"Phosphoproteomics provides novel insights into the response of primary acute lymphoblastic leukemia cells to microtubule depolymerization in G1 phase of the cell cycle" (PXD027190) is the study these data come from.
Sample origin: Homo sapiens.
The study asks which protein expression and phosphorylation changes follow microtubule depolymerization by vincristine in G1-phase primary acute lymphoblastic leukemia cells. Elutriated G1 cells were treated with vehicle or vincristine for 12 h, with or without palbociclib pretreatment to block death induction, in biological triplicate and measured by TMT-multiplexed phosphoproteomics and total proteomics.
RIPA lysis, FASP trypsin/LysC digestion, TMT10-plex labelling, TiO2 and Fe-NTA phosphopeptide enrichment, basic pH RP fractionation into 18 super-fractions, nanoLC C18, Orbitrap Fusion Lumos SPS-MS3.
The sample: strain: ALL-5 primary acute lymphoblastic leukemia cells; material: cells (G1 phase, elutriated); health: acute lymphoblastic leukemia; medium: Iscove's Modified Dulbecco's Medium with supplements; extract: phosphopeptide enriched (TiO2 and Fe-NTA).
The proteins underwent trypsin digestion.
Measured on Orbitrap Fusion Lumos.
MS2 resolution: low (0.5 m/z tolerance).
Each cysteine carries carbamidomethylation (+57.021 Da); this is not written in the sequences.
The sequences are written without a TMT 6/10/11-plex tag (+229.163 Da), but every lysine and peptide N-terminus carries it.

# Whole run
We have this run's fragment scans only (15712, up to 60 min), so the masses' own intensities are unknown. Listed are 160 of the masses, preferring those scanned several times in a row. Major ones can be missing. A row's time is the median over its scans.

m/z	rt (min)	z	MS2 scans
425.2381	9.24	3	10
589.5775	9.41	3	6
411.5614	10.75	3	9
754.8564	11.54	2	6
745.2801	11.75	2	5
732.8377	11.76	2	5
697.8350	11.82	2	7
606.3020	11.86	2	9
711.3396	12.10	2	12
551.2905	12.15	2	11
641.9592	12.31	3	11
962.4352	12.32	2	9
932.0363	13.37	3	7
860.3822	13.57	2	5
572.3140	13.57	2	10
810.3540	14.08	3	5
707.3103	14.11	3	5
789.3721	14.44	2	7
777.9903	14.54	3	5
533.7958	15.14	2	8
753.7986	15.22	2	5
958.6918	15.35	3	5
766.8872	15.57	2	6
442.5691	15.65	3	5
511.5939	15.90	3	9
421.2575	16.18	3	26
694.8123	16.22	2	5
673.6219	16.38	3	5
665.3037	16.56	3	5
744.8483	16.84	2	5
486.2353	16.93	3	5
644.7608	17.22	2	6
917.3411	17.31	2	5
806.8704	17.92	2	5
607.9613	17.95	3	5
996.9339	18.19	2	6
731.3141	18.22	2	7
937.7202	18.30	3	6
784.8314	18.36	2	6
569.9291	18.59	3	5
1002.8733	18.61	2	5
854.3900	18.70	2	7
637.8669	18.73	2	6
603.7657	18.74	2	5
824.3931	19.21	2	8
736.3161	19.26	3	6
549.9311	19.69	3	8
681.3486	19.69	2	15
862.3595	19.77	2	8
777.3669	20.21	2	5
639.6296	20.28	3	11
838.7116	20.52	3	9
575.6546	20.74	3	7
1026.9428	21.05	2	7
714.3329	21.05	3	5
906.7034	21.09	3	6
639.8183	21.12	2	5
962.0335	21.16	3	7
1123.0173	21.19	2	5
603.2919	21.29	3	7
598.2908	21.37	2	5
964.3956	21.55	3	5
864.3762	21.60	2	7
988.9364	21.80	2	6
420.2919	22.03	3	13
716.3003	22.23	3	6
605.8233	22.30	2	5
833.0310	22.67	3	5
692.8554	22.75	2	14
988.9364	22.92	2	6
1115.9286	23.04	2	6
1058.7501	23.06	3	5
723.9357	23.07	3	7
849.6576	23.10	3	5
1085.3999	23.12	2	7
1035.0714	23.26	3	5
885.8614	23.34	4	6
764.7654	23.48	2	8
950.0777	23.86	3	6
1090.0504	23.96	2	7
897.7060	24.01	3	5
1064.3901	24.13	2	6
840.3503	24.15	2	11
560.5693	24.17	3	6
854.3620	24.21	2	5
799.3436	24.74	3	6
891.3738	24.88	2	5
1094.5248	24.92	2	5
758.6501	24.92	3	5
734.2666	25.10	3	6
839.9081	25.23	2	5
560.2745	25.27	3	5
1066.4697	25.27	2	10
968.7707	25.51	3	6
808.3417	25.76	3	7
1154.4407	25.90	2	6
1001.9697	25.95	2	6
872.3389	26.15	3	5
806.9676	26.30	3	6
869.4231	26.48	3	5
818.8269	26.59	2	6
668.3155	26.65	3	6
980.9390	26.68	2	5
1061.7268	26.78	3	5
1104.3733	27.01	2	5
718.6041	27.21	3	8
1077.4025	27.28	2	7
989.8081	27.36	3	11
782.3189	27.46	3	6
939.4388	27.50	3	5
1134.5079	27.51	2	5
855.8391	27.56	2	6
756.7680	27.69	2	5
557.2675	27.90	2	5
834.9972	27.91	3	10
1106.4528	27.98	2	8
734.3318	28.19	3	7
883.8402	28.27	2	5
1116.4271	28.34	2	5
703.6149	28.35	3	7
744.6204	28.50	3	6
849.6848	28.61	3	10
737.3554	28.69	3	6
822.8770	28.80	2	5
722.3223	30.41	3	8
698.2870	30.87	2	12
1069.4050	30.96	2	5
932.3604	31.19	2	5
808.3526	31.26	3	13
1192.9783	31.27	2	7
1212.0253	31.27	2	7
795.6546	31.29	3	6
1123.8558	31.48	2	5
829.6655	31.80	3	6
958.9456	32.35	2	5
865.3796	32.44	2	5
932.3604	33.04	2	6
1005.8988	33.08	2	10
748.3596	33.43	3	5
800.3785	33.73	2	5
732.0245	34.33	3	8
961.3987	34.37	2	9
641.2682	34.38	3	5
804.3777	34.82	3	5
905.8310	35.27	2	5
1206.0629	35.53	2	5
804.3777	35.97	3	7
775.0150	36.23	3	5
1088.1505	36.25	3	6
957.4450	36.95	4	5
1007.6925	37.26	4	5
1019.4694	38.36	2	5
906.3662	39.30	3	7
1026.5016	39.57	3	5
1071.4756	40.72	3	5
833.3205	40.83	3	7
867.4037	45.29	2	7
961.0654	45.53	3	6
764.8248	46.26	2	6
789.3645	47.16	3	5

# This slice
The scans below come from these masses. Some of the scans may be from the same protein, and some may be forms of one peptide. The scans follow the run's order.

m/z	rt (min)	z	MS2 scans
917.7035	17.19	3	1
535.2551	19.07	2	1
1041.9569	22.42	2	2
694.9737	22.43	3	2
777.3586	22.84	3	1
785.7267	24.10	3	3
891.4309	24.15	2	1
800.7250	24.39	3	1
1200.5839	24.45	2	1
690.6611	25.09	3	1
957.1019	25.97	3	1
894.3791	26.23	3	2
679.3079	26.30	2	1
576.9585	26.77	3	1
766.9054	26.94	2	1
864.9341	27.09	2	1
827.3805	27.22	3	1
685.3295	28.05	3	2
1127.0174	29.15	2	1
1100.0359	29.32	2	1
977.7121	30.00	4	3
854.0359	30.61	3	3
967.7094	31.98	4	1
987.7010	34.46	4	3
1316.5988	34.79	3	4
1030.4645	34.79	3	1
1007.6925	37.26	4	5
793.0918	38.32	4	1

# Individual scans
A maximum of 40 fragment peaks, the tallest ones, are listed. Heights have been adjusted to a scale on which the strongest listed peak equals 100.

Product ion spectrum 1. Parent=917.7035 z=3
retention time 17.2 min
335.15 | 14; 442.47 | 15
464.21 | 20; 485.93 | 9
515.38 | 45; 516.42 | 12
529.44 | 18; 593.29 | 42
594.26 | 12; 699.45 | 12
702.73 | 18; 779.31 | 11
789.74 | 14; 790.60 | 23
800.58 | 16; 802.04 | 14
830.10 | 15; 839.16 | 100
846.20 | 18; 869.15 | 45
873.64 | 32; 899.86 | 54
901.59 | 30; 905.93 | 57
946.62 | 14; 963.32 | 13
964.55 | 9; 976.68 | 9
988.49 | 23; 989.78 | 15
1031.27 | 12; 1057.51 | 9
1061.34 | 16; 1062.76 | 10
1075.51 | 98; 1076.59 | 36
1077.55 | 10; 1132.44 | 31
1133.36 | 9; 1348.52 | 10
Interpreted peaks: y2 = 335.15, y3 = 464.21, y4 = 593.29, y6 = 779.31, y8 = 1061.34, y9 = 1132.44, y11 = 1348.52, y13++ = 790.60, y14++ = 839.16, y17++ = 976.68, b3 = 515.38, b5 = 699.45, b6 = 800.58, b7 = 901.59, b8 = 988.49, b9 = 1075.51, b12++ = 702.73, b15++ = 846.20, y8-H3PO4 = 963.32, b9-H2O = 1057.51, b19-H3PO4++ = 1031.27, b3 M+1 = 516.42, y4 M+1 = 594.26, b9 M+1 = 1076.59, y9 M+1 = 1133.36
Peptide candidates:
1) SPTPSTTSSPCASEADS[Phospho]GEEECR 0.98

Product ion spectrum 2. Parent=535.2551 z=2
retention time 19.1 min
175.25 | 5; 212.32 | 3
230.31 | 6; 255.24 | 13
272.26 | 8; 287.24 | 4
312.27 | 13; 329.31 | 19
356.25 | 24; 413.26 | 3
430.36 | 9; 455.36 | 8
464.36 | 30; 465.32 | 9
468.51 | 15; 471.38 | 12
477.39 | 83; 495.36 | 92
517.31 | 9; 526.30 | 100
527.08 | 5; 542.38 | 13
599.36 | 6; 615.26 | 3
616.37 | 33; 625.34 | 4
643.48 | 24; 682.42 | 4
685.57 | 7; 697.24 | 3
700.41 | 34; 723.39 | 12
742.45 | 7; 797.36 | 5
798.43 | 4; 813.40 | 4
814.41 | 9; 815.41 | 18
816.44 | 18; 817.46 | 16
Interpreted peaks: y1 = 175.25, y2 = 272.26, y3 = 329.31, y4 = 430.36, y5 = 616.37, b1 = 287.24, y2-NH3 = 255.24, y3-NH3 = 312.27, y4-NH3 = 413.26, y5-NH3 = 599.36, y6-H3PO4 = 685.57, b2-H3PO4 = 356.25, b3-H3PO4 = 542.38, b4-H3PO4 = 643.48, b4-H2O = 723.39, b5-H3PO4 = 700.41, b6-H3PO4 = 797.36, precursor-H2O++ = 526.30
Peptide candidates:
1) GS[Phospho]WTGPR 0.99

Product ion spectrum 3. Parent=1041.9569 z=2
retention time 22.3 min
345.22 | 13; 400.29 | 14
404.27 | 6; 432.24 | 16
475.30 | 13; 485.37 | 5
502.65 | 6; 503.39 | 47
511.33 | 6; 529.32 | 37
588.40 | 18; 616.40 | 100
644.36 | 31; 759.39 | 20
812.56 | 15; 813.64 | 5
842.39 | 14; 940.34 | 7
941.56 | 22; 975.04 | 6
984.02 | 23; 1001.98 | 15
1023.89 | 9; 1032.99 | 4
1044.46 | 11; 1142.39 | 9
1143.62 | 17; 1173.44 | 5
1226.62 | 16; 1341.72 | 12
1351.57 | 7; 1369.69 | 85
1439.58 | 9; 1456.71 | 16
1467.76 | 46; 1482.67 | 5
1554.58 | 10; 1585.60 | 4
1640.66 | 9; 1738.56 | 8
Interpreted peaks: y4 = 400.29, y5 = 529.32, y6 = 644.36, y7 = 759.39, y8 = 940.34, y10 = 1142.39, y13 = 1467.76, b1 = 345.22, b2 = 432.24, b3 = 503.39, b4 = 616.40, b6 = 812.56, b7 = 941.56, b9 = 1143.62, b11 = 1439.58, b12 = 1554.58, y5-H2O = 511.33, y8-H3PO4 = 842.39, y10-H3PO4 = 1044.46, y11-H3PO4 = 1173.44, y13-H3PO4 = 1369.69, y14-H3PO4 = 1482.67, y16-H3PO4 = 1640.66, b3-H2O = 485.37, b10-H3PO4 = 1226.62, b11-H3PO4 = 1341.72, b12-H3PO4 = 1456.71, b13-H3PO4 = 1585.60, a2 = 404.27, a3 = 475.30, a4 = 588.40, precursor-H2O++ = 1032.99, b6 M+1 = 813.64
Peptide candidates:
1) DSAIPVESDT[Phospho]DDEGAPR 0.95
2) DSAIPVES[Phospho]DTDDEGAPR 0.05
The peaks do not settle the modification site.

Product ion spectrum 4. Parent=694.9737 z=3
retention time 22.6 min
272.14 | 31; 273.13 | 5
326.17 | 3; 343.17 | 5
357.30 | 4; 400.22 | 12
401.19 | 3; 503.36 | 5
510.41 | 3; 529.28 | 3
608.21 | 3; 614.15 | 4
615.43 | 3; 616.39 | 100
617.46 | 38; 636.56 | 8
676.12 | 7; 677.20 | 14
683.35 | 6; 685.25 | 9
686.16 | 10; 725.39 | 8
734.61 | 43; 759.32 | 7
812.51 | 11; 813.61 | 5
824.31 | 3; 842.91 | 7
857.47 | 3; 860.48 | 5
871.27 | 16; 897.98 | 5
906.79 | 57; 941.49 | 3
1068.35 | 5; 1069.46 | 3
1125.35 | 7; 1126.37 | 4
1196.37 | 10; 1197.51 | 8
Same neutral mass as scan 3, in a different charge state and at about the same time. A modification may sit on another residue here, which would move the fragments between the two sites. The peaks in common include that scan's b3, b4, b6, b7, y4, y5 and y7.
Interpreted peaks: y2 = 272.14, y3 = 343.17, y4 = 400.22, y5 = 529.28, y7 = 759.32, y8 = 860.48, y11++ = 636.56, y12++ = 686.16, y13++ = 734.61, b3 = 503.36, b4 = 616.39, b6 = 812.51, b7 = 941.49, b14++ = 871.27, b15++ = 906.79, y3-NH3 = 326.17, y13-H2O++ = 725.39, b15-H3PO4++ = 857.47, y12-NH3++ or y12-H2O++ = 677.20, y4 M+1 = 401.19, b4 M+1 = 617.46, b6 M+1 = 813.61
Peptide candidates:
1) DSAIPVES[Phospho]DTDDEGAPR 0.95

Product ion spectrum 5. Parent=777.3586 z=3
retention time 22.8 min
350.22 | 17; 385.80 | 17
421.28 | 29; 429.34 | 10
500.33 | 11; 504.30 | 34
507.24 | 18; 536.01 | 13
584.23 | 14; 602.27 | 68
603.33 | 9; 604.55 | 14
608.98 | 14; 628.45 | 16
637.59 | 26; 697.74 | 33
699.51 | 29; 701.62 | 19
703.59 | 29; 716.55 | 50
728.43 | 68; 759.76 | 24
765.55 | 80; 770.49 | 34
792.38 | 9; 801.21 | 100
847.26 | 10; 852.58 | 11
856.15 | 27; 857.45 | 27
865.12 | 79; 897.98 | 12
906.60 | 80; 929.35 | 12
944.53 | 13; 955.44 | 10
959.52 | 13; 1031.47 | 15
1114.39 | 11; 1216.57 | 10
Interpreted peaks: y4 = 421.28, y5 = 602.27, y8 = 929.35, y10 = 1114.39, b3 = 500.33, b4 = 628.45, b5 = 699.51, b6 = 770.49, b7 = 857.45, b8 = 944.53, b9 = 1031.47, b11 = 1216.57, b11++ = 608.98, b12++ = 637.59, b13++ = 701.62, b14++ = 765.55, b16++ = 865.12, y5-H3PO4 = 504.30, y5-H2O = 584.23, y9-H3PO4 = 959.52, b10-H2O++ = 536.01, b16-H2O++ = 856.15, b17-H3PO4++ = 906.60, b15++ or y7 = 801.21, b17++ or b18-H3PO4++ = 955.44, y5 M+1 = 603.33
Peptide candidates:
1) AAQQAASSSGQGQQAQT[Phospho]PTGF 0.95

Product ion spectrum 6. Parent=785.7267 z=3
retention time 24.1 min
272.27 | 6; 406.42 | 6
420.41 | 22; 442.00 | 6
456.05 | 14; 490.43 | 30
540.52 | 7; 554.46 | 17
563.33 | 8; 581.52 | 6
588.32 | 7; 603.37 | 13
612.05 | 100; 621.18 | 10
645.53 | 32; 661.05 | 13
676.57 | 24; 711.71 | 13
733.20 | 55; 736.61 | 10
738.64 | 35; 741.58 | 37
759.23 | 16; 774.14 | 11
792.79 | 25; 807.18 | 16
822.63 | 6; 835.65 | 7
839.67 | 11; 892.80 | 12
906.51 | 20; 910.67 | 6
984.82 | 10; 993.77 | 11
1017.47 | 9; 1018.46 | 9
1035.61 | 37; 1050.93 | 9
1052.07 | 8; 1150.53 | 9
Interpreted peaks: y2 = 272.27, y5 = 588.32, y6 = 645.53, y8 = 906.51, y9 = 1035.61, y10 = 1150.53, y13++ = 759.23, b4 = 711.71, b5 = 839.67, b5++ = 420.41, b6 = 910.67, b6++ = 456.05, b8++ = 603.37, b9++ = 661.05, b3-NH3 = 581.52, b5-NH3 = 822.63, b7-H3PO4++ = 490.43, b8-H3PO4++ = 554.46, b9-H3PO4++ = 612.05, b10-H3PO4++ = 676.57, b12-H3PO4++ = 807.18, b13-H3PO4++ = 835.65, b16-H3PO4++ = 993.77, b14-H3PO4++ or b6-H2O = 892.80
Peptide candidates:
1) RVLLQAS[Phospho]QDENFGNTTPR 0.99

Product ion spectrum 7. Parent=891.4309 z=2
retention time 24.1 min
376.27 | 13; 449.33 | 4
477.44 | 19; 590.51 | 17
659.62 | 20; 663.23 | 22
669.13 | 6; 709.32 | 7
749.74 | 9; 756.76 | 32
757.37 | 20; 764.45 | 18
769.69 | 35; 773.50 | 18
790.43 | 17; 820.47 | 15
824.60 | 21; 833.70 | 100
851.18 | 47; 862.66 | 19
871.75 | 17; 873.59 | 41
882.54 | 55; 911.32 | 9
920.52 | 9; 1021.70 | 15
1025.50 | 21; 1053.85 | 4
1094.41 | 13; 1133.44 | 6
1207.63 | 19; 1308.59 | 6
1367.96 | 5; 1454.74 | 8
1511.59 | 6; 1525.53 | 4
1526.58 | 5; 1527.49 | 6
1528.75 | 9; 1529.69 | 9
Interpreted peaks: y1 = 376.27, y3 = 590.51, y4 = 757.37, y5 = 871.75, b4 = 663.23, b5 = 764.45, b6 = 911.32, b7 = 1025.50, y4-H3PO4 = 659.62, y5-H3PO4 = 773.50, y6-H3PO4 = 920.52, y7-H3PO4 = 1021.70, y10-H3PO4 = 1367.96, b8-H3PO4 = 1094.41, b10-H3PO4 = 1308.59, a2 = 449.33, y2 or b2 = 477.44, b9-H3PO4 or y9-H3PO4 = 1207.63, precursor-H2O++ = 882.54
Peptide candidates:
1) SCGETFNS[Phospho]ITK 0.95

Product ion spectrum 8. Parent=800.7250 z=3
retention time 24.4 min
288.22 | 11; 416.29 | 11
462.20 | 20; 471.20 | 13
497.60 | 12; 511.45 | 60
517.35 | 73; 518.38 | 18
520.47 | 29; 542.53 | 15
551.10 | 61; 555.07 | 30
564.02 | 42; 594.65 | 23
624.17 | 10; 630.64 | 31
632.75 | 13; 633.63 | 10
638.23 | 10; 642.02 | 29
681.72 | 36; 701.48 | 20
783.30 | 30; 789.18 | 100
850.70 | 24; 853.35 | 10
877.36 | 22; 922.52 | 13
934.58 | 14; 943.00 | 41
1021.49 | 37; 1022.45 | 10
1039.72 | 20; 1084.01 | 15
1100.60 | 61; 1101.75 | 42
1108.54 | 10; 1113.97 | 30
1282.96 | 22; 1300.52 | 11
Interpreted peaks: y2 = 288.22, y3 = 416.29, y4 = 517.35, y5 = 630.64, y6 = 701.48, y10 = 1100.60, y10++ = 551.10, y11++ = 594.65, y12++ = 638.23, y13++ = 681.72, b6 = 853.35, b8 = 1039.72, b8++ = 520.47, b9++ = 564.02, b11 = 1300.52, b15++ = 850.70, b20++ = 1113.97, b4-H2O = 624.17, b7-H2O = 922.52, b8-H2O = 1021.49, b9-H2O = 1108.54, b11-H2O++ or b4 = 642.02, y4 M+1 = 518.38, b8-H2O M+1 = 1022.45, y10 M+1 = 1101.75
Peptide candidates:
1) TGSS[Phospho]PNSVSSSPTNSAITQLR 0.65
2) TGS[Phospho]SPNSVSSSPTNSAITQLR 0.25
3) T[Phospho]GSSPNSVSSSPTNSAITQLR 0.05
The peaks do not settle the modification site.

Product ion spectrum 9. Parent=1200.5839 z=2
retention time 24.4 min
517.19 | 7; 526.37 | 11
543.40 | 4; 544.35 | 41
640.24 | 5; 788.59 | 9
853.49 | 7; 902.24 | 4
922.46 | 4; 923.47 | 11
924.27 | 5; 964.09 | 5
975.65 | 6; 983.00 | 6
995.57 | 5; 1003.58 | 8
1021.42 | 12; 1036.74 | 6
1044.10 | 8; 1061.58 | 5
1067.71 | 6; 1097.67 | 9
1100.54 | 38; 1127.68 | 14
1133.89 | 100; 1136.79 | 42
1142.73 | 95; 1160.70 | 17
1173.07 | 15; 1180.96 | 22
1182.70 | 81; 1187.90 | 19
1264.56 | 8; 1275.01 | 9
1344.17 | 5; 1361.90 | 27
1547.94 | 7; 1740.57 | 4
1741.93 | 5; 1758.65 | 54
Interpreted peaks: y4 = 517.19, y7 = 788.59, y9 = 1003.58, y10 = 1100.54, y11 = 1187.90, y12 = 1275.01, y13 = 1361.90, y15 = 1547.94, y17 = 1758.65, b6 = 853.49, y17-NH3 = 1741.93, b4-H3PO4 = 544.35, b7-H2O = 922.46, b7-NH3 = 923.47, b8-H2O = 1021.42
Peptide candidates:
1) TGSS[Phospho]PNSVSSSPTNSAITQLR 0.80
2) TGS[Phospho]SPNSVSSSPTNSAITQLR 0.15
3) T[Phospho]GSSPNSVSSSPTNSAITQLR 0.05
The peaks do not settle the modification site.

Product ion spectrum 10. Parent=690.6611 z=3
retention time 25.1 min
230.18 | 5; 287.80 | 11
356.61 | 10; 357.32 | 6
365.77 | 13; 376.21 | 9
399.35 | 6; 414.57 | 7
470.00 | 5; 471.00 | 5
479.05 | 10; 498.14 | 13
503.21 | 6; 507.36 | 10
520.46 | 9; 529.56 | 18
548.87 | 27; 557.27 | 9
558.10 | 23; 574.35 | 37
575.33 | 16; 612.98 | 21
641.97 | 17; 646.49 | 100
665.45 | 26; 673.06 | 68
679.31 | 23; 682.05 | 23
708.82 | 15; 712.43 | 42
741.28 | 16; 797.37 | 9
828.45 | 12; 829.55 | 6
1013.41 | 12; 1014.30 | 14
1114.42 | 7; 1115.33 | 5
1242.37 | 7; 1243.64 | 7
Interpreted peaks: y1 = 376.21, y3 = 574.35, y3++ = 287.80, y4 = 741.28, y5 = 828.45, y5++ = 414.57, y6++ = 479.05, y7++ = 529.56, b2 = 503.21, b4 = 797.37, b4++ = 399.35, b6 = 1013.41, b6++ = 507.36, b7 = 1114.42, b7++ = 558.10, b9++ = 665.45, y5-H3PO4++ = 365.77, y7-H2O++ = 520.46, b6-H2O++ = 498.14, b7-H2O++ = 548.87, b8-H2O++ = 612.98, y3 M+1 = 575.33, y5 M+1 = 829.55, b7 M+1 = 1115.33
Peptide candidates:
1) CIFM[Oxidation]SETQSS[Phospho]PTK 0.98

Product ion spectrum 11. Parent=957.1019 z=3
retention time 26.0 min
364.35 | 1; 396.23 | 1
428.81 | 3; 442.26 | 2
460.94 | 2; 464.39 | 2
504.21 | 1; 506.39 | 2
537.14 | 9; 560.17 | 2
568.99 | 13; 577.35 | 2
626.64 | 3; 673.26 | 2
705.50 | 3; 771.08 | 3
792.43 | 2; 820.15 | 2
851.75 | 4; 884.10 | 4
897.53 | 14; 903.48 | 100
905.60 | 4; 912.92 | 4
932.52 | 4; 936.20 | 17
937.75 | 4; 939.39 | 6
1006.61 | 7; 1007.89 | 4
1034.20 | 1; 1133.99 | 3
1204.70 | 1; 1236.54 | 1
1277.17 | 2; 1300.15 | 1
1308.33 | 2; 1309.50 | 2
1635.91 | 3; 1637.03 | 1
Interpreted peaks: y7++ = 460.94, y9++ = 568.99, y10++ = 626.64, y15++ = 932.52, b4 = 705.50, b5 = 792.43, b6 = 905.60, b7 = 1006.61, y7-NH3 = 903.48, y13-H3PO4++ = 771.08, b13-H3PO4 = 1635.91, b18-H3PO4++ = 1133.99, b13-H3PO4 M+1 = 1637.03
Peptide candidates:
1) AYLQSITPQGYS[Phospho]DSEERESM[Oxidation]PR 0.75
2) AYLQSITPQGYSDS[Phospho]EERESM[Oxidation]PR 0.10
3) AYLQSITPQGY[Phospho]SDSEERESM[Oxidation]PR 0.05
The peaks do not settle the modification site.

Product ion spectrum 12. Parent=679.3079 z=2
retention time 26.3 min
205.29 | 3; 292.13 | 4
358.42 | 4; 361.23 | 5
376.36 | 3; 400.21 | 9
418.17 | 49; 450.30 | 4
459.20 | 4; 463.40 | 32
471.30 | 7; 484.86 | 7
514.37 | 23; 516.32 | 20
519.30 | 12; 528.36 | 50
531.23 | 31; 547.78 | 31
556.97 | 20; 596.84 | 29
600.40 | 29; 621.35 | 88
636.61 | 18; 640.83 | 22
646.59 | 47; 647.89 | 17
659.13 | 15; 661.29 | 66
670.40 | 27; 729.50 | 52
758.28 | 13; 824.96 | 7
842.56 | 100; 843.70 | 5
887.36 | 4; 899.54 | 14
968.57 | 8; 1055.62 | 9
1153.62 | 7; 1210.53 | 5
Interpreted peaks: y2 = 205.29, y3 = 292.13, y4 = 459.20, y5 = 516.32, y7 = 758.28, y8 = 887.36, b1 = 358.42, b2 = 471.30, b3 = 600.40, b4 = 729.50, b5 = 842.56, b6 = 899.54, b8 = 1153.62, b9 = 1210.53, y4-H3PO4 = 361.23, y5-H3PO4 = 418.17, y6-H3PO4 = 531.23, b7-H3PO4 = 968.57, b8-H3PO4 = 1055.62, precursor-H2O++ = 670.40, b5 M+1 = 843.70
Peptide candidates:
1) QLEELGS[Phospho]SGE 0.95

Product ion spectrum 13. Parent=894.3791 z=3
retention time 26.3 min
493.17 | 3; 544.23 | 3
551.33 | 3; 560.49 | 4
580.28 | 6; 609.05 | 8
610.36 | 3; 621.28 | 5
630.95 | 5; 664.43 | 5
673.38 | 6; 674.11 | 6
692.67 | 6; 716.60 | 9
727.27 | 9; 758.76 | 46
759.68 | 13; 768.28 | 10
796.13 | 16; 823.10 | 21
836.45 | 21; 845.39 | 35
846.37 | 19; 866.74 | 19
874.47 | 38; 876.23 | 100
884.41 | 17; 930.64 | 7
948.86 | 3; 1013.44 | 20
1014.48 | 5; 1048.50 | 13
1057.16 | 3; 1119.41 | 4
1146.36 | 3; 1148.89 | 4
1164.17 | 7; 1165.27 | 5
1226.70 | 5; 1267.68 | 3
Interpreted peaks: no assignments
Peptide candidates: unassigned

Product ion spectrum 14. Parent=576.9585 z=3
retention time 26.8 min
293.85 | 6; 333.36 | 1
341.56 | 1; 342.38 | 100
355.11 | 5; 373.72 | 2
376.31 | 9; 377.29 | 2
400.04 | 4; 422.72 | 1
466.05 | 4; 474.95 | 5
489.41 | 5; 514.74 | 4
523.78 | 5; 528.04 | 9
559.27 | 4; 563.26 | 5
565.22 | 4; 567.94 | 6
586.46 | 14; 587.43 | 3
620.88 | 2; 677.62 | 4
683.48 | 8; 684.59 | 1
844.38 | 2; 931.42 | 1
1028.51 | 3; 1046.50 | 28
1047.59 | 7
Interpreted peaks: y1 = 376.31, y2 = 489.41, y3 = 586.46, y3++ = 293.85, y4 = 683.48, y4++ = 342.38, b6 = 844.38, b7 = 931.42, b8 = 1046.50, b10++ = 620.88, b11++ = 677.62, b6-H3PO4++ = 373.72, b8-H2O = 1028.51, b8-H3PO4++ = 474.95, b8-H2O++ = 514.74, b9-H2O++ = 563.26, y3 M+1 = 587.43, y4 M+1 = 684.59, b8 M+1 = 1047.59
Peptide candidates:
1) FS[Phospho]AGGDSDPPLK 0.99

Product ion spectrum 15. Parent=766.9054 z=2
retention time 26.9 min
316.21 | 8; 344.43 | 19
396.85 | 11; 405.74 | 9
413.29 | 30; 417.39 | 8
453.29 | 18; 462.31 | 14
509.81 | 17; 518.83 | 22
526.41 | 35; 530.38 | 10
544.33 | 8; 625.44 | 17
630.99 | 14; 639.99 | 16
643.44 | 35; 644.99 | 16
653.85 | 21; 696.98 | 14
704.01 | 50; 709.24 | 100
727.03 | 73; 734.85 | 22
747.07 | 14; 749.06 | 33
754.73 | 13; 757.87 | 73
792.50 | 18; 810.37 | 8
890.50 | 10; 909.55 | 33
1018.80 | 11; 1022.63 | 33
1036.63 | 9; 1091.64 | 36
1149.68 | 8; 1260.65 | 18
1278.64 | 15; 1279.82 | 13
Interpreted peaks: y3 = 417.39, y4 = 530.38, y5 = 643.44, y7 = 909.55, y8 = 1022.63, b1 = 344.43, b5 = 890.50, y5-H2O = 625.44, y9-H3PO4 = 1091.64, b2-H3PO4 = 413.29, b3-H3PO4 = 526.41, b5-H3PO4 = 792.50, b5-H3PO4++ = 396.85, b6-H3PO4++ = 453.29, b7-H3PO4 = 1018.80, b7-H3PO4++ = 509.81, b9-H3PO4 = 1260.65, b9-H3PO4++ = 630.99, a1 = 316.21, precursor-H2O++ = 757.87
Peptide candidates:
1) NS[Phospho]IHELLLER 0.99

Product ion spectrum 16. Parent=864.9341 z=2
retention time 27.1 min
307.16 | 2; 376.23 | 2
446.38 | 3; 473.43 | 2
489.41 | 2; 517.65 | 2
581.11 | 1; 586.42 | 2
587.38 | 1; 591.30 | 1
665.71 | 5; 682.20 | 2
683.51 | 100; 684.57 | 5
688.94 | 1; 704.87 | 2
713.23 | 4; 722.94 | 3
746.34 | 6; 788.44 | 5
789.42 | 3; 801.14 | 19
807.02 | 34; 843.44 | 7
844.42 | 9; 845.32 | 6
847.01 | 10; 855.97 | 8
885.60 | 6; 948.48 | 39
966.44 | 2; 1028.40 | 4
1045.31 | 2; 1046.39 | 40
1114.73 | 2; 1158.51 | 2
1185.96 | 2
Same neutral mass as scan 14, at another charge and at about the same time. Recurring here: scan 14's b6, b8, y2, y3 and y4.
Interpreted peaks: y2 = 489.41, y3 = 586.42, y4 = 683.51, y6 = 885.60, b6 = 844.42, b8 = 1046.39, b2-H3PO4 = 446.38, b6-H3PO4 = 746.34, b8-H3PO4 = 948.48, b8-H2O = 1028.40, precursor-H2O++ = 855.97, y4 M+1 = 684.57, b6 M+1 = 845.32
Peptide candidates:
1) FS[Phospho]AGGDSDPPLK 0.99

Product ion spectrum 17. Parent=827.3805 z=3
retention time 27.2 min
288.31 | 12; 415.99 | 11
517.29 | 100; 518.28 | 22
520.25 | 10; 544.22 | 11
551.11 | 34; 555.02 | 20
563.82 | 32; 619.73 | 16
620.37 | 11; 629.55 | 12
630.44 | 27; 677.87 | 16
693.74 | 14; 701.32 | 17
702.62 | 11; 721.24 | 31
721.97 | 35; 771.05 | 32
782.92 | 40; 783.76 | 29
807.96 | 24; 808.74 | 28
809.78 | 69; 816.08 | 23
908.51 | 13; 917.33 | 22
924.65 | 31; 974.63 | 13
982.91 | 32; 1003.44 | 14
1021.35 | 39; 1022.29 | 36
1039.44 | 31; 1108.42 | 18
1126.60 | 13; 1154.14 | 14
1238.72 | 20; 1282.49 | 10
Interpreted peaks: y2 = 288.31, y4 = 517.29, y5 = 630.44, y6 = 701.32, y10++ = 551.11, y12++ = 677.87, y13++ = 721.24, y14++ = 771.05, b8 = 1039.44, b8++ = 520.25, b9 = 1126.60, b9++ = 563.82, b17++ = 982.91, b4-H3PO4 = 544.22, b8-H2O = 1021.35, b9-H2O = 1108.42, b11-H3PO4 = 1282.49, y9 or y18++ = 1003.44, y4 M+1 = 518.28
Peptide candidates:
1) TGSS[Phospho]PNSVSSS[Phospho]PTNSAITQLR 0.55
2) TGS[Phospho]SPNSVSSS[Phospho]PTNSAITQLR 0.15
3) TGSS[Phospho]PNSVSS[Phospho]SPTNSAITQLR 0.10
4) T[Phospho]GSSPNSVSSS[Phospho]PTNSAITQLR 0.05
The peaks do not settle the modification site.

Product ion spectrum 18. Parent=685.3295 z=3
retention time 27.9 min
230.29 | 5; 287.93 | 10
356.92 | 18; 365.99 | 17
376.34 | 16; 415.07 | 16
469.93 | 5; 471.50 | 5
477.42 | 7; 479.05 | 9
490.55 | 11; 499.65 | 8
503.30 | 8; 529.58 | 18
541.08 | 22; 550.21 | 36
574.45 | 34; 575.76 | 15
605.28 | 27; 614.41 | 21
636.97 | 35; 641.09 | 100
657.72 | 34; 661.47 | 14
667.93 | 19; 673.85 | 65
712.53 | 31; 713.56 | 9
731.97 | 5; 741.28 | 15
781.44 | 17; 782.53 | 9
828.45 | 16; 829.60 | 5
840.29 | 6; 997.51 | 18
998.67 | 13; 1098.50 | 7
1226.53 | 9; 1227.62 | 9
Relative to scan 10, the neutral mass is about 15.99 Da lighter. Recurring here: scan 10's b2, y1, y3, y3++, y5, y5++, y6++ and y7++. Shifted by that mass, divided by the ion's charge: scan 10's b4 to 781.44, b6 to 997.51, b6++ to 499.65, b7 to 1098.50, b7++ to 550.21.
Interpreted peaks: y1 = 376.34, y2 = 477.42, y3 = 574.45, y3++ = 287.93, y5 = 828.45, y5++ = 415.07, y6++ = 479.05, y7++ = 529.58, b2 = 503.30, b4 = 781.44, b6 = 997.51, b6++ = 499.65, b7 = 1098.50, b7++ = 550.21, b8 = 1226.53, b9++ = 657.72, y5-H3PO4++ = 365.99, y6-H2O++ = 469.93, b6-H2O++ = 490.55, b7-H2O++ = 541.08, b10-H2O++ = 731.97, b8-H2O++ or b8-NH3++ = 605.28, y4 or b10++ = 741.28, b4 M+1 = 782.53, y5 M+1 = 829.60, b6 M+1 = 998.67, b8 M+1 = 1227.62
Peptide candidates:
1) CIFMSETQSS[Phospho]PTK 0.70
2) CIFMSETQS[Phospho]SPTK 0.30
The peaks do not settle the modification site.

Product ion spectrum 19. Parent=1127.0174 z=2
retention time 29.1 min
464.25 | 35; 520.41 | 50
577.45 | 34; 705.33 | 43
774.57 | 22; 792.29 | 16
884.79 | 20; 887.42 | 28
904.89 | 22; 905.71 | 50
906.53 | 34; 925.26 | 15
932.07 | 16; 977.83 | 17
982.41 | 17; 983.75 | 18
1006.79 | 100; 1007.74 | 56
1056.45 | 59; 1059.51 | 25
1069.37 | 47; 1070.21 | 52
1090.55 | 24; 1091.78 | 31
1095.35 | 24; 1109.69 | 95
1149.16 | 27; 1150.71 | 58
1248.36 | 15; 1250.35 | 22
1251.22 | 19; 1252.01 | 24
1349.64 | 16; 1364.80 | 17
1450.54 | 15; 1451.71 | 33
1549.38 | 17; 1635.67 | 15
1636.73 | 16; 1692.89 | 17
Interpreted peaks: y4 = 520.41, y9 = 1150.71, b2 = 464.25, b3 = 577.45, b4 = 705.33, b5 = 792.29, b6 = 905.71, b7 = 1006.79, b11 = 1451.71, b5-H2O = 774.57, b6 M+1 = 906.53, b7 M+1 = 1007.74
Peptide candidates:
1) AYLQSITPQGYS[Phospho]DSEER 0.75
2) AYLQSITPQGYSDS[Phospho]EER 0.20
The peaks do not settle the modification site.

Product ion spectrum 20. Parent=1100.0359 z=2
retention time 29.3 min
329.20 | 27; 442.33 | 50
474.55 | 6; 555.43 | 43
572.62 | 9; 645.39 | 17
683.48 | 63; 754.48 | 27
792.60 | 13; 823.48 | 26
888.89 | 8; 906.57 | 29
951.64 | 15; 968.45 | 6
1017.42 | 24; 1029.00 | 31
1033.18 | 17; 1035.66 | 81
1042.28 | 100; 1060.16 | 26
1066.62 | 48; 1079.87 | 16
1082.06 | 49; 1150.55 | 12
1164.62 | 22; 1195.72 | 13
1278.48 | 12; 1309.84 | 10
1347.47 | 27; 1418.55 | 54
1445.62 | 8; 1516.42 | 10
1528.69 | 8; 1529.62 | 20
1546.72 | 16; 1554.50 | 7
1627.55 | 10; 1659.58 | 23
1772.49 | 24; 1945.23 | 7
Compared with scan 6, the neutral mass is about 156.10 Da lighter. Shared peaks include scan 6's y6, y8, y9 and y10. Moved by the same mass: scan 6's b4 to 555.43 (b3 here), b5 to 683.48 (b4 here), b6 to 754.48 (b5 here).
Interpreted peaks: y6 = 645.39, y7 = 792.60, y8 = 906.57, y9 = 1035.66, y10 = 1150.55, y11 = 1278.48, y12 = 1445.62, b1 = 329.20, b2 = 442.33, b3 = 555.43, b4 = 683.48, b5 = 754.48, b8 = 1164.62, y9-H2O = 1017.42, y12-H3PO4 = 1347.47, y13-H3PO4 = 1418.55, y14-H3PO4 = 1546.72, b6-H3PO4 = 823.48, b7-H3PO4 = 951.64, b8-H3PO4 = 1066.62, b9-H3PO4 = 1195.72, b10-H3PO4 = 1309.84
Peptide candidates:
1) VLLQAS[Phospho]QDENFGNTTPR 0.99

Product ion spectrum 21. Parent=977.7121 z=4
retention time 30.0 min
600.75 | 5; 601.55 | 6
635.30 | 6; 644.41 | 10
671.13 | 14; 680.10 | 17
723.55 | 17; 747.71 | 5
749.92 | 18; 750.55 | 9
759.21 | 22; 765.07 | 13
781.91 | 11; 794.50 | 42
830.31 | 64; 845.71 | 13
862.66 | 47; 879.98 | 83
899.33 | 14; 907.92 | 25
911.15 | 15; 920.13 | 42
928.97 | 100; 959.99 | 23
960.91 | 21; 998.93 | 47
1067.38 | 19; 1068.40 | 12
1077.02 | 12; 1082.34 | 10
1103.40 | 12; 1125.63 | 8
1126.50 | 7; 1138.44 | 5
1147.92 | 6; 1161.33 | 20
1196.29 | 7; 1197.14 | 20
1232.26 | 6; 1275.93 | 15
Interpreted peaks: y19++ = 998.93, y20++ = 1082.34, y21++ = 1125.63, y22++ = 1161.33, y24++ = 1232.26, y25++ = 1275.93, b11++ = 600.75, b12++ = 644.41, b13++ = 680.10, b14++ = 723.55, b15++ = 759.21, b16++ = 794.50, b17++ = 830.31, y7-H2O = 899.33, y23-H3PO4++ = 1147.92, b19-H3PO4++ = 907.92
Peptide candidates:
1) RSTAPSAAASASASAAASS[Phospho]PAGGGAEALELLEHCGVCR 0.75
2) RSTAPSAAASASASAAAS[Phospho]SPAGGGAEALELLEHCGVCR 0.05
The peaks do not settle the modification site.

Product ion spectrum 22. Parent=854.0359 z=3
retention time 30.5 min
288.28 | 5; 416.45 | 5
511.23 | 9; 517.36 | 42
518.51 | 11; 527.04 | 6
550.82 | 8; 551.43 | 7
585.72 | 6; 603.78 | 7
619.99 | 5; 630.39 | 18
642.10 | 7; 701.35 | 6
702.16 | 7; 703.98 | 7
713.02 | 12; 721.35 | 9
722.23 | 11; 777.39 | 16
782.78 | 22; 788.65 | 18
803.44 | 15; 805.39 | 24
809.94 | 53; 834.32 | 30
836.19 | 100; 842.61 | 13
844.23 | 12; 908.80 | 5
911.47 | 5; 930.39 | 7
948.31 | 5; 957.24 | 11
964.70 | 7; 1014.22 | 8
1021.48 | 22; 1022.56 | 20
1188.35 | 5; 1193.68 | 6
Interpreted peaks: y2 = 288.28, y3 = 416.45, y4 = 517.36, y5 = 630.39, y6 = 701.35, y7 = 788.65, y10++ = 550.82, b4 = 722.23, b15++ = 930.39, b20++ = 1193.68, y11-H3PO4++ = 585.72, y15-H2O++ = 805.39, b8-H3PO4 = 1021.48, b9-H2O = 1188.35, b5-H3PO4 or y13++ = 721.35, y4 M+1 = 518.51
Peptide candidates:
1) T[Phospho]GSS[Phospho]PNSVSSS[Phospho]PTNSAITQLR 0.20
2) TGSS[Phospho]PNS[Phospho]VSSS[Phospho]PTNSAITQLR 0.15
3) TGS[Phospho]S[Phospho]PNSVSSS[Phospho]PTNSAITQLR 0.15
4) T[Phospho]GSSPNS[Phospho]VSSS[Phospho]PTNSAITQLR 0.05
The peaks do not settle the modification site.

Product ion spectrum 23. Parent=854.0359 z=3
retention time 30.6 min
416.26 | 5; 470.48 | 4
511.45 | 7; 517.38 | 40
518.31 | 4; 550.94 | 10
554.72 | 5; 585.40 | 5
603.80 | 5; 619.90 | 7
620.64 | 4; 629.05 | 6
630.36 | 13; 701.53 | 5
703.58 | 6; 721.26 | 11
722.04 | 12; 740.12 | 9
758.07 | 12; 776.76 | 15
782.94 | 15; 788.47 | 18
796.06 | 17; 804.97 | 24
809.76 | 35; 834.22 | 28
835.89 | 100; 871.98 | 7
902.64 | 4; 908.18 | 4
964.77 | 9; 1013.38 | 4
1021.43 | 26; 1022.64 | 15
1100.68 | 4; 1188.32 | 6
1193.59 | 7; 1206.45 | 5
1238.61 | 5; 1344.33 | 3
Interpreted peaks: y3 = 416.26, y4 = 517.38, y5 = 630.36, y6 = 701.53, y7 = 788.47, y8 = 902.64, y10 = 1100.68, y10++ = 550.94, b9 = 1206.45, b20++ = 1193.59, y11-H3PO4++ = 585.40, y12-H3PO4++ = 629.05, b8-H3PO4 = 1021.43, b9-H2O = 1188.32, b17-H2O++ = 1013.38, b5-H3PO4 or y13++ = 721.26, y4 M+1 = 518.31
Peptide candidates:
1) T[Phospho]GSS[Phospho]PNSVSSS[Phospho]PTNSAITQLR 0.35
2) TGS[Phospho]S[Phospho]PNSVSSS[Phospho]PTNSAITQLR 0.15
3) TGSS[Phospho]PNS[Phospho]VSSS[Phospho]PTNSAITQLR 0.15
4) T[Phospho]GS[Phospho]SPNSVSSS[Phospho]PTNSAITQLR 0.10
The peaks do not settle the modification site.

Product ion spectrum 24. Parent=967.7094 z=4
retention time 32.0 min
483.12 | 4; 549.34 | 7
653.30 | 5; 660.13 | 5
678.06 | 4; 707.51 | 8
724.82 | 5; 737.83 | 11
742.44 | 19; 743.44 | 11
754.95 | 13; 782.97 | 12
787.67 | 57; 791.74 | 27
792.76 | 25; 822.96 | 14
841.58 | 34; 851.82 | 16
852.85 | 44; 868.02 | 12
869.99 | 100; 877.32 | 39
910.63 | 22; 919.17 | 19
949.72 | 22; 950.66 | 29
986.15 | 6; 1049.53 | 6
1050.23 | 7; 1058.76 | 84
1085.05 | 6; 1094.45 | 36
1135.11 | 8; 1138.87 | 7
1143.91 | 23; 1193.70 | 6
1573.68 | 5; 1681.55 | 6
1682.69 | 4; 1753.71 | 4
Interpreted peaks: y4 = 549.34, y6 = 707.51, y12++ = 653.30, y16 = 1573.68, y16++ = 787.67, y17++ = 822.96, y22++ = 1058.76, y23++ = 1094.45, y24++ = 1143.91, b13++ = 742.44, b15++ = 841.58, b16++ = 877.32, y22-H2O++ = 1049.53, y23-H2O++ = 1085.05, b3-H3PO4 = 483.12
Peptide candidates:
1) LAS[Phospho]PSGSTSSGLEVVAPEGTSAPGGGPGTLDDSATICR 0.45
2) LASPSGSTSS[Phospho]GLEVVAPEGTSAPGGGPGTLDDSATICR 0.10
3) LASPSGS[Phospho]TSSGLEVVAPEGTSAPGGGPGTLDDSATICR 0.10
4) LASPSGSTS[Phospho]SGLEVVAPEGTSAPGGGPGTLDDSATICR 0.10
The peaks do not settle the modification site.

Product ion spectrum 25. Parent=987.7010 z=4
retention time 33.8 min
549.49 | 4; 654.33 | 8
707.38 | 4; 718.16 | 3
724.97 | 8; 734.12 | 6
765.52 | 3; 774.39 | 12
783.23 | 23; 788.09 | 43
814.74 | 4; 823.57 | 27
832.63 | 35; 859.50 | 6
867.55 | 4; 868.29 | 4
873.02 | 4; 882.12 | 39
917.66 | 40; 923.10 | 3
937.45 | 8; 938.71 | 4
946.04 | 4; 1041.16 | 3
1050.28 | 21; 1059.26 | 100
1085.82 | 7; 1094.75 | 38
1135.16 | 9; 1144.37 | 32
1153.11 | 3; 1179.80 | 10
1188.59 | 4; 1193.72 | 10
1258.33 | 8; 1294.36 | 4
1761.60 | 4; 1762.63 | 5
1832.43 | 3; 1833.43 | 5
Interpreted peaks: y6 = 707.38, y8 = 937.45, y9 = 1050.28, b5 = 765.52, b15 = 1761.60, b14-H3PO4++ = 783.23, b15 M+1 = 1762.63
Peptide candidates:
1) LAS[Phospho]PSGS[Phospho]TSSGLEVVAPEGTSAPGGGPGTLDDSATICR 0.10
2) LAS[Phospho]PSGSTSS[Phospho]GLEVVAPEGTSAPGGGPGTLDDSATICR 0.10
3) LAS[Phospho]PSGSTS[Phospho]SGLEVVAPEGTSAPGGGPGTLDDSATICR 0.10
The peaks do not settle the modification site.

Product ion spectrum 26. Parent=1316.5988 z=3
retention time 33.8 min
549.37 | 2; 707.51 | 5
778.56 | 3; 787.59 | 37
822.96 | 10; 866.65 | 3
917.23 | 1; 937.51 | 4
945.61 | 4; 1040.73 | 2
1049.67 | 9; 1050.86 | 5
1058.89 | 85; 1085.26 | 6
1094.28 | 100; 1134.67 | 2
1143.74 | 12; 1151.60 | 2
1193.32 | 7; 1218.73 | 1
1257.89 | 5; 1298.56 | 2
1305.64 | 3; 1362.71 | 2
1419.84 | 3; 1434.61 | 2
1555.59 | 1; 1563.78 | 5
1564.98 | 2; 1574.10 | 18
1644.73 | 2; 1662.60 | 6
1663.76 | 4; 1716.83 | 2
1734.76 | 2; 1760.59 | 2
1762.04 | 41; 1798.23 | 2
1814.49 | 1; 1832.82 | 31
Interpreted peaks: y4 = 549.37, y6 = 707.51, y8 = 937.51, y10 = 1151.60, y12 = 1305.64, y13 = 1362.71, y14 = 1419.84, y16 = 1574.10, y16++ = 787.59, y17++ = 822.96, y18++ = 866.65, y20++ = 945.61, y23++ = 1094.28, y25++ = 1193.32, y26++ = 1257.89, b12 = 1434.61, b14 = 1662.60, b15 = 1762.04, y23-H2O++ = 1085.26, b16-H3PO4 = 1734.76, b19-H2O++ or y22-H2O++ = 1049.67, y22++ or b19++ = 1058.89, y24++ or b21-H2O++ = 1143.74, y19 or b16 = 1832.82, b14 M+1 = 1663.76
Peptide candidates:
1) LAS[Phospho]PSGSTSS[Phospho]GLEVVAPEGTSAPGGGPGTLDDSATICR 0.15
2) LAS[Phospho]PSGSTS[Phospho]SGLEVVAPEGTSAPGGGPGTLDDSATICR 0.15
3) LAS[Phospho]PSGS[Phospho]TSSGLEVVAPEGTSAPGGGPGTLDDSATICR 0.15
4) LAS[Phospho]PS[Phospho]GSTSSGLEVVAPEGTSAPGGGPGTLDDSATICR 0.10
The peaks do not settle the modification site.

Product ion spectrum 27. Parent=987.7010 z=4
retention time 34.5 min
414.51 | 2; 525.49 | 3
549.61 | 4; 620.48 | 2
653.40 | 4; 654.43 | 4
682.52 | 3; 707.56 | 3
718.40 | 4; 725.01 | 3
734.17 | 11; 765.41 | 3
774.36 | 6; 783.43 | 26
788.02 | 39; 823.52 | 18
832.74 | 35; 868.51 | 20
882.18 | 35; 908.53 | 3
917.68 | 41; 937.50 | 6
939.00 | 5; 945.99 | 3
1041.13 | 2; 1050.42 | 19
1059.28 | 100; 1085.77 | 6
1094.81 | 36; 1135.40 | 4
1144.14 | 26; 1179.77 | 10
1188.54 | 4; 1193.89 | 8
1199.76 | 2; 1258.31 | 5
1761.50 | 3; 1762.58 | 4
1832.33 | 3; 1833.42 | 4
Interpreted peaks: y5 = 620.48, y6 = 707.56, y8 = 937.50, y12++ = 653.40, b2 = 414.51, b5 = 765.41, y21-H2O++ = 1041.13, y9 or y21++ = 1050.42
Peptide candidates:
1) LAS[Phospho]PSGSTSSGLEVVAPEGTS[Phospho]APGGGPGTLDDSATICR 0.10
2) LAS[Phospho]PSGS[Phospho]TSSGLEVVAPEGTSAPGGGPGTLDDSATICR 0.10
3) LAS[Phospho]PSGSTSS[Phospho]GLEVVAPEGTSAPGGGPGTLDDSATICR 0.10
4) LAS[Phospho]PSGSTS[Phospho]SGLEVVAPEGTSAPGGGPGTLDDSATICR 0.10
The peaks do not settle the modification site.

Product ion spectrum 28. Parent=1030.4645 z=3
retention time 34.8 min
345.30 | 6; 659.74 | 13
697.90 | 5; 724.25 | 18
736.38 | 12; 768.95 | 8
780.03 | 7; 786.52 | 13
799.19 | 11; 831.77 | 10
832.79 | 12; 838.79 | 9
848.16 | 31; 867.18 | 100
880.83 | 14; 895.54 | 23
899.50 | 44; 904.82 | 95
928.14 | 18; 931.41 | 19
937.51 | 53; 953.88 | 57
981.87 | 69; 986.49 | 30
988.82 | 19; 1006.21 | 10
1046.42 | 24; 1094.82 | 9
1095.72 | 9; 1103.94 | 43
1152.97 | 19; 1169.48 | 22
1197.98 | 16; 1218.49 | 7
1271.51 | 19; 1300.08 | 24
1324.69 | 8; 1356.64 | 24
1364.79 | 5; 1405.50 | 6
Interpreted peaks: y7 = 786.52, b1 = 345.30, b6++ = 724.25, b12++ = 1094.82, b13++ = 1152.97, b13+++ = 768.95, b14++ = 1218.49, b16+++ = 880.83, b17+++ = 899.50, b18++ = 1405.50, b18+++ = 937.51, b19+++ = 986.49, b11-H3PO4++ = 988.82, b12-H3PO4++ = 1046.42, b12-H3PO4+++ = 697.90, b13-H3PO4++ = 1103.94, b14-H3PO4++ = 1169.48, b14-H3PO4+++ = 780.03, b15-H3PO4++ = 1197.98, b16-H3PO4++ = 1271.51, b16-H3PO4+++ = 848.16, b18-H3PO4++ = 1356.64, b18-H3PO4+++ = 904.82, b19-H3PO4+++ = 953.88, b5++ or b11-H3PO4+++ = 659.74, b10-H3PO4++ or b18-H2O+++ = 931.41
Peptide candidates:
1) DEKKEESEES[Phospho]DDDMGFGLFD 0.60
2) DEKKEES[Phospho]EESDDDMGFGLFD 0.40
The peaks do not settle the modification site.

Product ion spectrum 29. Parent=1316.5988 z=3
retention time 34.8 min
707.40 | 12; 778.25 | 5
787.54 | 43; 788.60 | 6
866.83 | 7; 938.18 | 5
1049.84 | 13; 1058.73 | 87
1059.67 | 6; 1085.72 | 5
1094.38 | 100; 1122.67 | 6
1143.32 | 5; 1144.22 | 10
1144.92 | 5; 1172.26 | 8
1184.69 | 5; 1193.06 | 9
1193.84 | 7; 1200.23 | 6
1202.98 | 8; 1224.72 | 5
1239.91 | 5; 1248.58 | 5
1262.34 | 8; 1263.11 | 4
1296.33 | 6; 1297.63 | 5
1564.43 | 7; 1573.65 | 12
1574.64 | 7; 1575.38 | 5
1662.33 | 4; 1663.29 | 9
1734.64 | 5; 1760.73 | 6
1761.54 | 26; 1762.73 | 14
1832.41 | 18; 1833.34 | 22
Interpreted peaks: y6 = 707.40, y16 = 1573.65, y16++ = 787.54, y23++ = 1094.38, y25++ = 1193.06, b15 = 1761.54, y26-H2O++ = 1248.58, b14-H3PO4 = 1564.43, b16-H3PO4 = 1734.64, y22++ or b19++ = 1058.73, y19 or b16 = 1832.41, y16 M+1 = 1574.64, b15 M+1 = 1762.73
Peptide candidates:
1) LAS[Phospho]PSGSTSS[Phospho]GLEVVAPEGTSAPGGGPGTLDDSATICR 0.10
2) LAS[Phospho]PSGSTS[Phospho]SGLEVVAPEGTSAPGGGPGTLDDSATICR 0.10
3) LAS[Phospho]PSGS[Phospho]TSSGLEVVAPEGTSAPGGGPGTLDDSATICR 0.10
4) LAS[Phospho]PS[Phospho]GSTSSGLEVVAPEGTSAPGGGPGTLDDSATICR 0.10
The peaks do not settle the modification site.

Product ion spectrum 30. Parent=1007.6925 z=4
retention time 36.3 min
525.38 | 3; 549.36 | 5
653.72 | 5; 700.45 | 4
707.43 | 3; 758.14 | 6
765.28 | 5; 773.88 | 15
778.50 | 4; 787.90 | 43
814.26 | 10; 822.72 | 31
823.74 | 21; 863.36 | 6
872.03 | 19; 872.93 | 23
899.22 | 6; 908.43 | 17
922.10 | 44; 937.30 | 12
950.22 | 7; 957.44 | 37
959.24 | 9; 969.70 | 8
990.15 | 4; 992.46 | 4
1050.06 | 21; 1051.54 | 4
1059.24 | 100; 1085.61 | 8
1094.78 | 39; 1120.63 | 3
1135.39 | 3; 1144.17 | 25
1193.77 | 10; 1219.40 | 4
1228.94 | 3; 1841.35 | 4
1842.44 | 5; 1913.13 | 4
Interpreted peaks: y4 = 549.36, y6 = 707.43, y8 = 937.30, b5 = 765.28, b14++ = 872.03, b8-H3PO4 = 992.46
Peptide candidates:
1) LAS[Phospho]PSGS[Phospho]TSS[Phospho]GLEVVAPEGTSAPGGGPGTLDDSATICR 0.20
2) LAS[Phospho]PSGS[Phospho]TS[Phospho]SGLEVVAPEGTSAPGGGPGTLDDSATICR 0.15
3) LAS[Phospho]PS[Phospho]GSTSS[Phospho]GLEVVAPEGTSAPGGGPGTLDDSATICR 0.10
4) LAS[Phospho]PSGSTS[Phospho]S[Phospho]GLEVVAPEGTSAPGGGPGTLDDSATICR 0.10
The peaks do not settle the modification site.

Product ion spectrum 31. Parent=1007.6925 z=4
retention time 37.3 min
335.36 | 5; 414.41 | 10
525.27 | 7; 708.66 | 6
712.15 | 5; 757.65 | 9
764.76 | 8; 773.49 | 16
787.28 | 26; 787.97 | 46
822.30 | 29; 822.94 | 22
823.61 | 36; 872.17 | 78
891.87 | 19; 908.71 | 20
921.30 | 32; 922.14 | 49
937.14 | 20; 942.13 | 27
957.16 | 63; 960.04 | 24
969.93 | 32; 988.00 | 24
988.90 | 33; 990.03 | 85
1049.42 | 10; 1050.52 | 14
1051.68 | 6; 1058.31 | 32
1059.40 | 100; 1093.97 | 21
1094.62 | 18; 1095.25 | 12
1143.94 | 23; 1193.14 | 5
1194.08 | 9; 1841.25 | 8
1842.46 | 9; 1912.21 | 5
Interpreted peaks: y2 = 335.36, y9 = 1050.52, y16++ = 787.28, y22++ = 1058.31, y23++ = 1093.97, y25++ = 1193.14, b2 = 414.41, b12++ = 757.65, b15++ = 921.30, b16++ = 957.16, b12-H3PO4++ = 708.66, b13-H3PO4++ = 773.49, y7 or b6 = 822.30, y17++ or b14-H3PO4++ = 822.94, y8 or y20-NH3++ = 937.14, b19-H3PO4++ or y22-H2O++ = 1049.42, y24++ or b21-H3PO4++ = 1143.94, y9 M+1 = 1051.68
Peptide candidates:
1) LAS[Phospho]PSGSTS[Phospho]S[Phospho]GLEVVAPEGTSAPGGGPGTLDDSATICR 0.30
2) LAS[Phospho]PSGST[Phospho]SS[Phospho]GLEVVAPEGTSAPGGGPGTLDDSATICR 0.15
3) LAS[Phospho]PSGST[Phospho]S[Phospho]SGLEVVAPEGTSAPGGGPGTLDDSATICR 0.15
4) LASPS[Phospho]GSTS[Phospho]S[Phospho]GLEVVAPEGTSAPGGGPGTLDDSATICR 0.05
The peaks do not settle the modification site.

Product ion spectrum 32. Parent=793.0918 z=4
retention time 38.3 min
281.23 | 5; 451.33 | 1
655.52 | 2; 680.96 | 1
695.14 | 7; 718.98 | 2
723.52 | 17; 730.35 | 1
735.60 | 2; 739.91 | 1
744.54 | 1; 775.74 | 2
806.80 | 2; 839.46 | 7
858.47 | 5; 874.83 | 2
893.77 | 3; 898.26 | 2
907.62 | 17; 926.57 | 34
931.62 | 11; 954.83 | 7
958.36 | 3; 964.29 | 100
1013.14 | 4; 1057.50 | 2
Interpreted peaks: y2 = 281.23, y4 = 451.33, b14+++ = 839.46, b19+++ = 1013.14, b16-H3PO4+++ = 874.83
Peptide candidates:
1) DEKKEES[Phospho]EES[Phospho]DDDMGFGLFD 0.90

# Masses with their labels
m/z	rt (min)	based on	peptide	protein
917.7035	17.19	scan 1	SPTPSTTSSPCASEADS[Phospho]GEEECR	SSH2
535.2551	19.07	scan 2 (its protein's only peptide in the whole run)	GS[Phospho]WTGPR	IGLL1 (rests on one peptide)
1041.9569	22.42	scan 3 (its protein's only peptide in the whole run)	DSAIPVESDT[Phospho]DDEGAPR (site uncertain)	NMD3 (rests on one peptide)
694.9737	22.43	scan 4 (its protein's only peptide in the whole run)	DSAIPVES[Phospho]DTDDEGAPR	NMD3 (rests on one peptide)
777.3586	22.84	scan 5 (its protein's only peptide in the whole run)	AAQQAASSSGQGQQAQT[Phospho]PTGF	CSNK1A1 (rests on one peptide)
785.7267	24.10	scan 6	RVLLQAS[Phospho]QDENFGNTTPR	NUP107
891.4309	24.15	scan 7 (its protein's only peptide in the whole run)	SCGETFNS[Phospho]ITK	FGD3 (rests on one peptide)
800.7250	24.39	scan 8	TGSS[Phospho]PNSVSSSPTNSAITQLR (site uncertain)	ZEB2
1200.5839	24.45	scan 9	TGSS[Phospho]PNSVSSSPTNSAITQLR (site uncertain)	ZEB2
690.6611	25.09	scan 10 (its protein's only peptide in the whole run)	CIFM[Oxidation]SETQSS[Phospho]PTK	PIAS2 (rests on one peptide)
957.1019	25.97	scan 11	AYLQSITPQGYS[Phospho]DSEERESM[Oxidation]PR (site uncertain)	ZEB2
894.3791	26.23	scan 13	unknown	-
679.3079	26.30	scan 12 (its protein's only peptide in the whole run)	QLEELGS[Phospho]SGE	CEP83 (rests on one peptide)
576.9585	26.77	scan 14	FS[Phospho]AGGDSDPPLK	ZC3H11A
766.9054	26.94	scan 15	NS[Phospho]IHELLLER	SSH2
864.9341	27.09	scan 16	FS[Phospho]AGGDSDPPLK	ZC3H11A
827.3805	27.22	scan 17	TGSS[Phospho]PNSVSSS[Phospho]PTNSAITQLR (site uncertain)	ZEB2
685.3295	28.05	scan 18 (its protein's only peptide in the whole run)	CIFMSETQSS[Phospho]PTK (site uncertain)	PIAS2 (rests on one peptide)
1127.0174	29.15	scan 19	AYLQSITPQGYS[Phospho]DSEER (site uncertain)	ZEB2
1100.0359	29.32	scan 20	VLLQAS[Phospho]QDENFGNTTPR	NUP107
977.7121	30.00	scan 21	RSTAPSAAASASASAAASS[Phospho]PAGGGAEALELLEHCGVCR (uncertain)	TRIM28, if the peptide is right
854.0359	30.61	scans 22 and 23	T[Phospho]GSS[Phospho]PNSVSSS[Phospho]PTNSAITQLR (only a guess)	ZEB2, if the peptide is right
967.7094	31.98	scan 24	LAS[Phospho]PSGSTSSGLEVVAPEGTSAPGGGPGTLDDSATICR (only a guess)	TRIM28, if the peptide is right
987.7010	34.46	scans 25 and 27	LAS[Phospho]PSGSTSSGLEVVAPEGTS[Phospho]APGGGPGTLDDSATICR (only a guess)	TRIM28, if the peptide is right
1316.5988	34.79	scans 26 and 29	LAS[Phospho]PSGSTSS[Phospho]GLEVVAPEGTSAPGGGPGTLDDSATICR (only a guess)	TRIM28, if the peptide is right
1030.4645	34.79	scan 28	DEKKEESEES[Phospho]DDDMGFGLFD (site uncertain)	RPLP2
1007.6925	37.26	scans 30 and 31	LAS[Phospho]PSGSTS[Phospho]S[Phospho]GLEVVAPEGTSAPGGGPGTLDDSATICR (only a guess)	TRIM28, if the peptide is right
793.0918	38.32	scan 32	DEKKEES[Phospho]EES[Phospho]DDDMGFGLFD	RPLP2

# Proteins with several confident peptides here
- Scans 1 and 15: 2 peptides of Protein phosphatase Slingshot homolog 2 (SSH2, Q76I76). These scans cover residues 9-31 and 783-792 of its 1423 residues.
- Scans 6 and 20: 2 peptides of Nuclear pore complex protein Nup107 (NUP107, P57740). These scans cover residues 31-48 of its 925 residues.
- Scans 8, 9, 11, 17 and 19: 3 peptides of Zinc finger E-box-binding homeobox 2 (ZEB2, O60315). These scans cover residues 350-370 and 1111-1132 of its 1214 residues. Scans 22 and 23 may belong here too.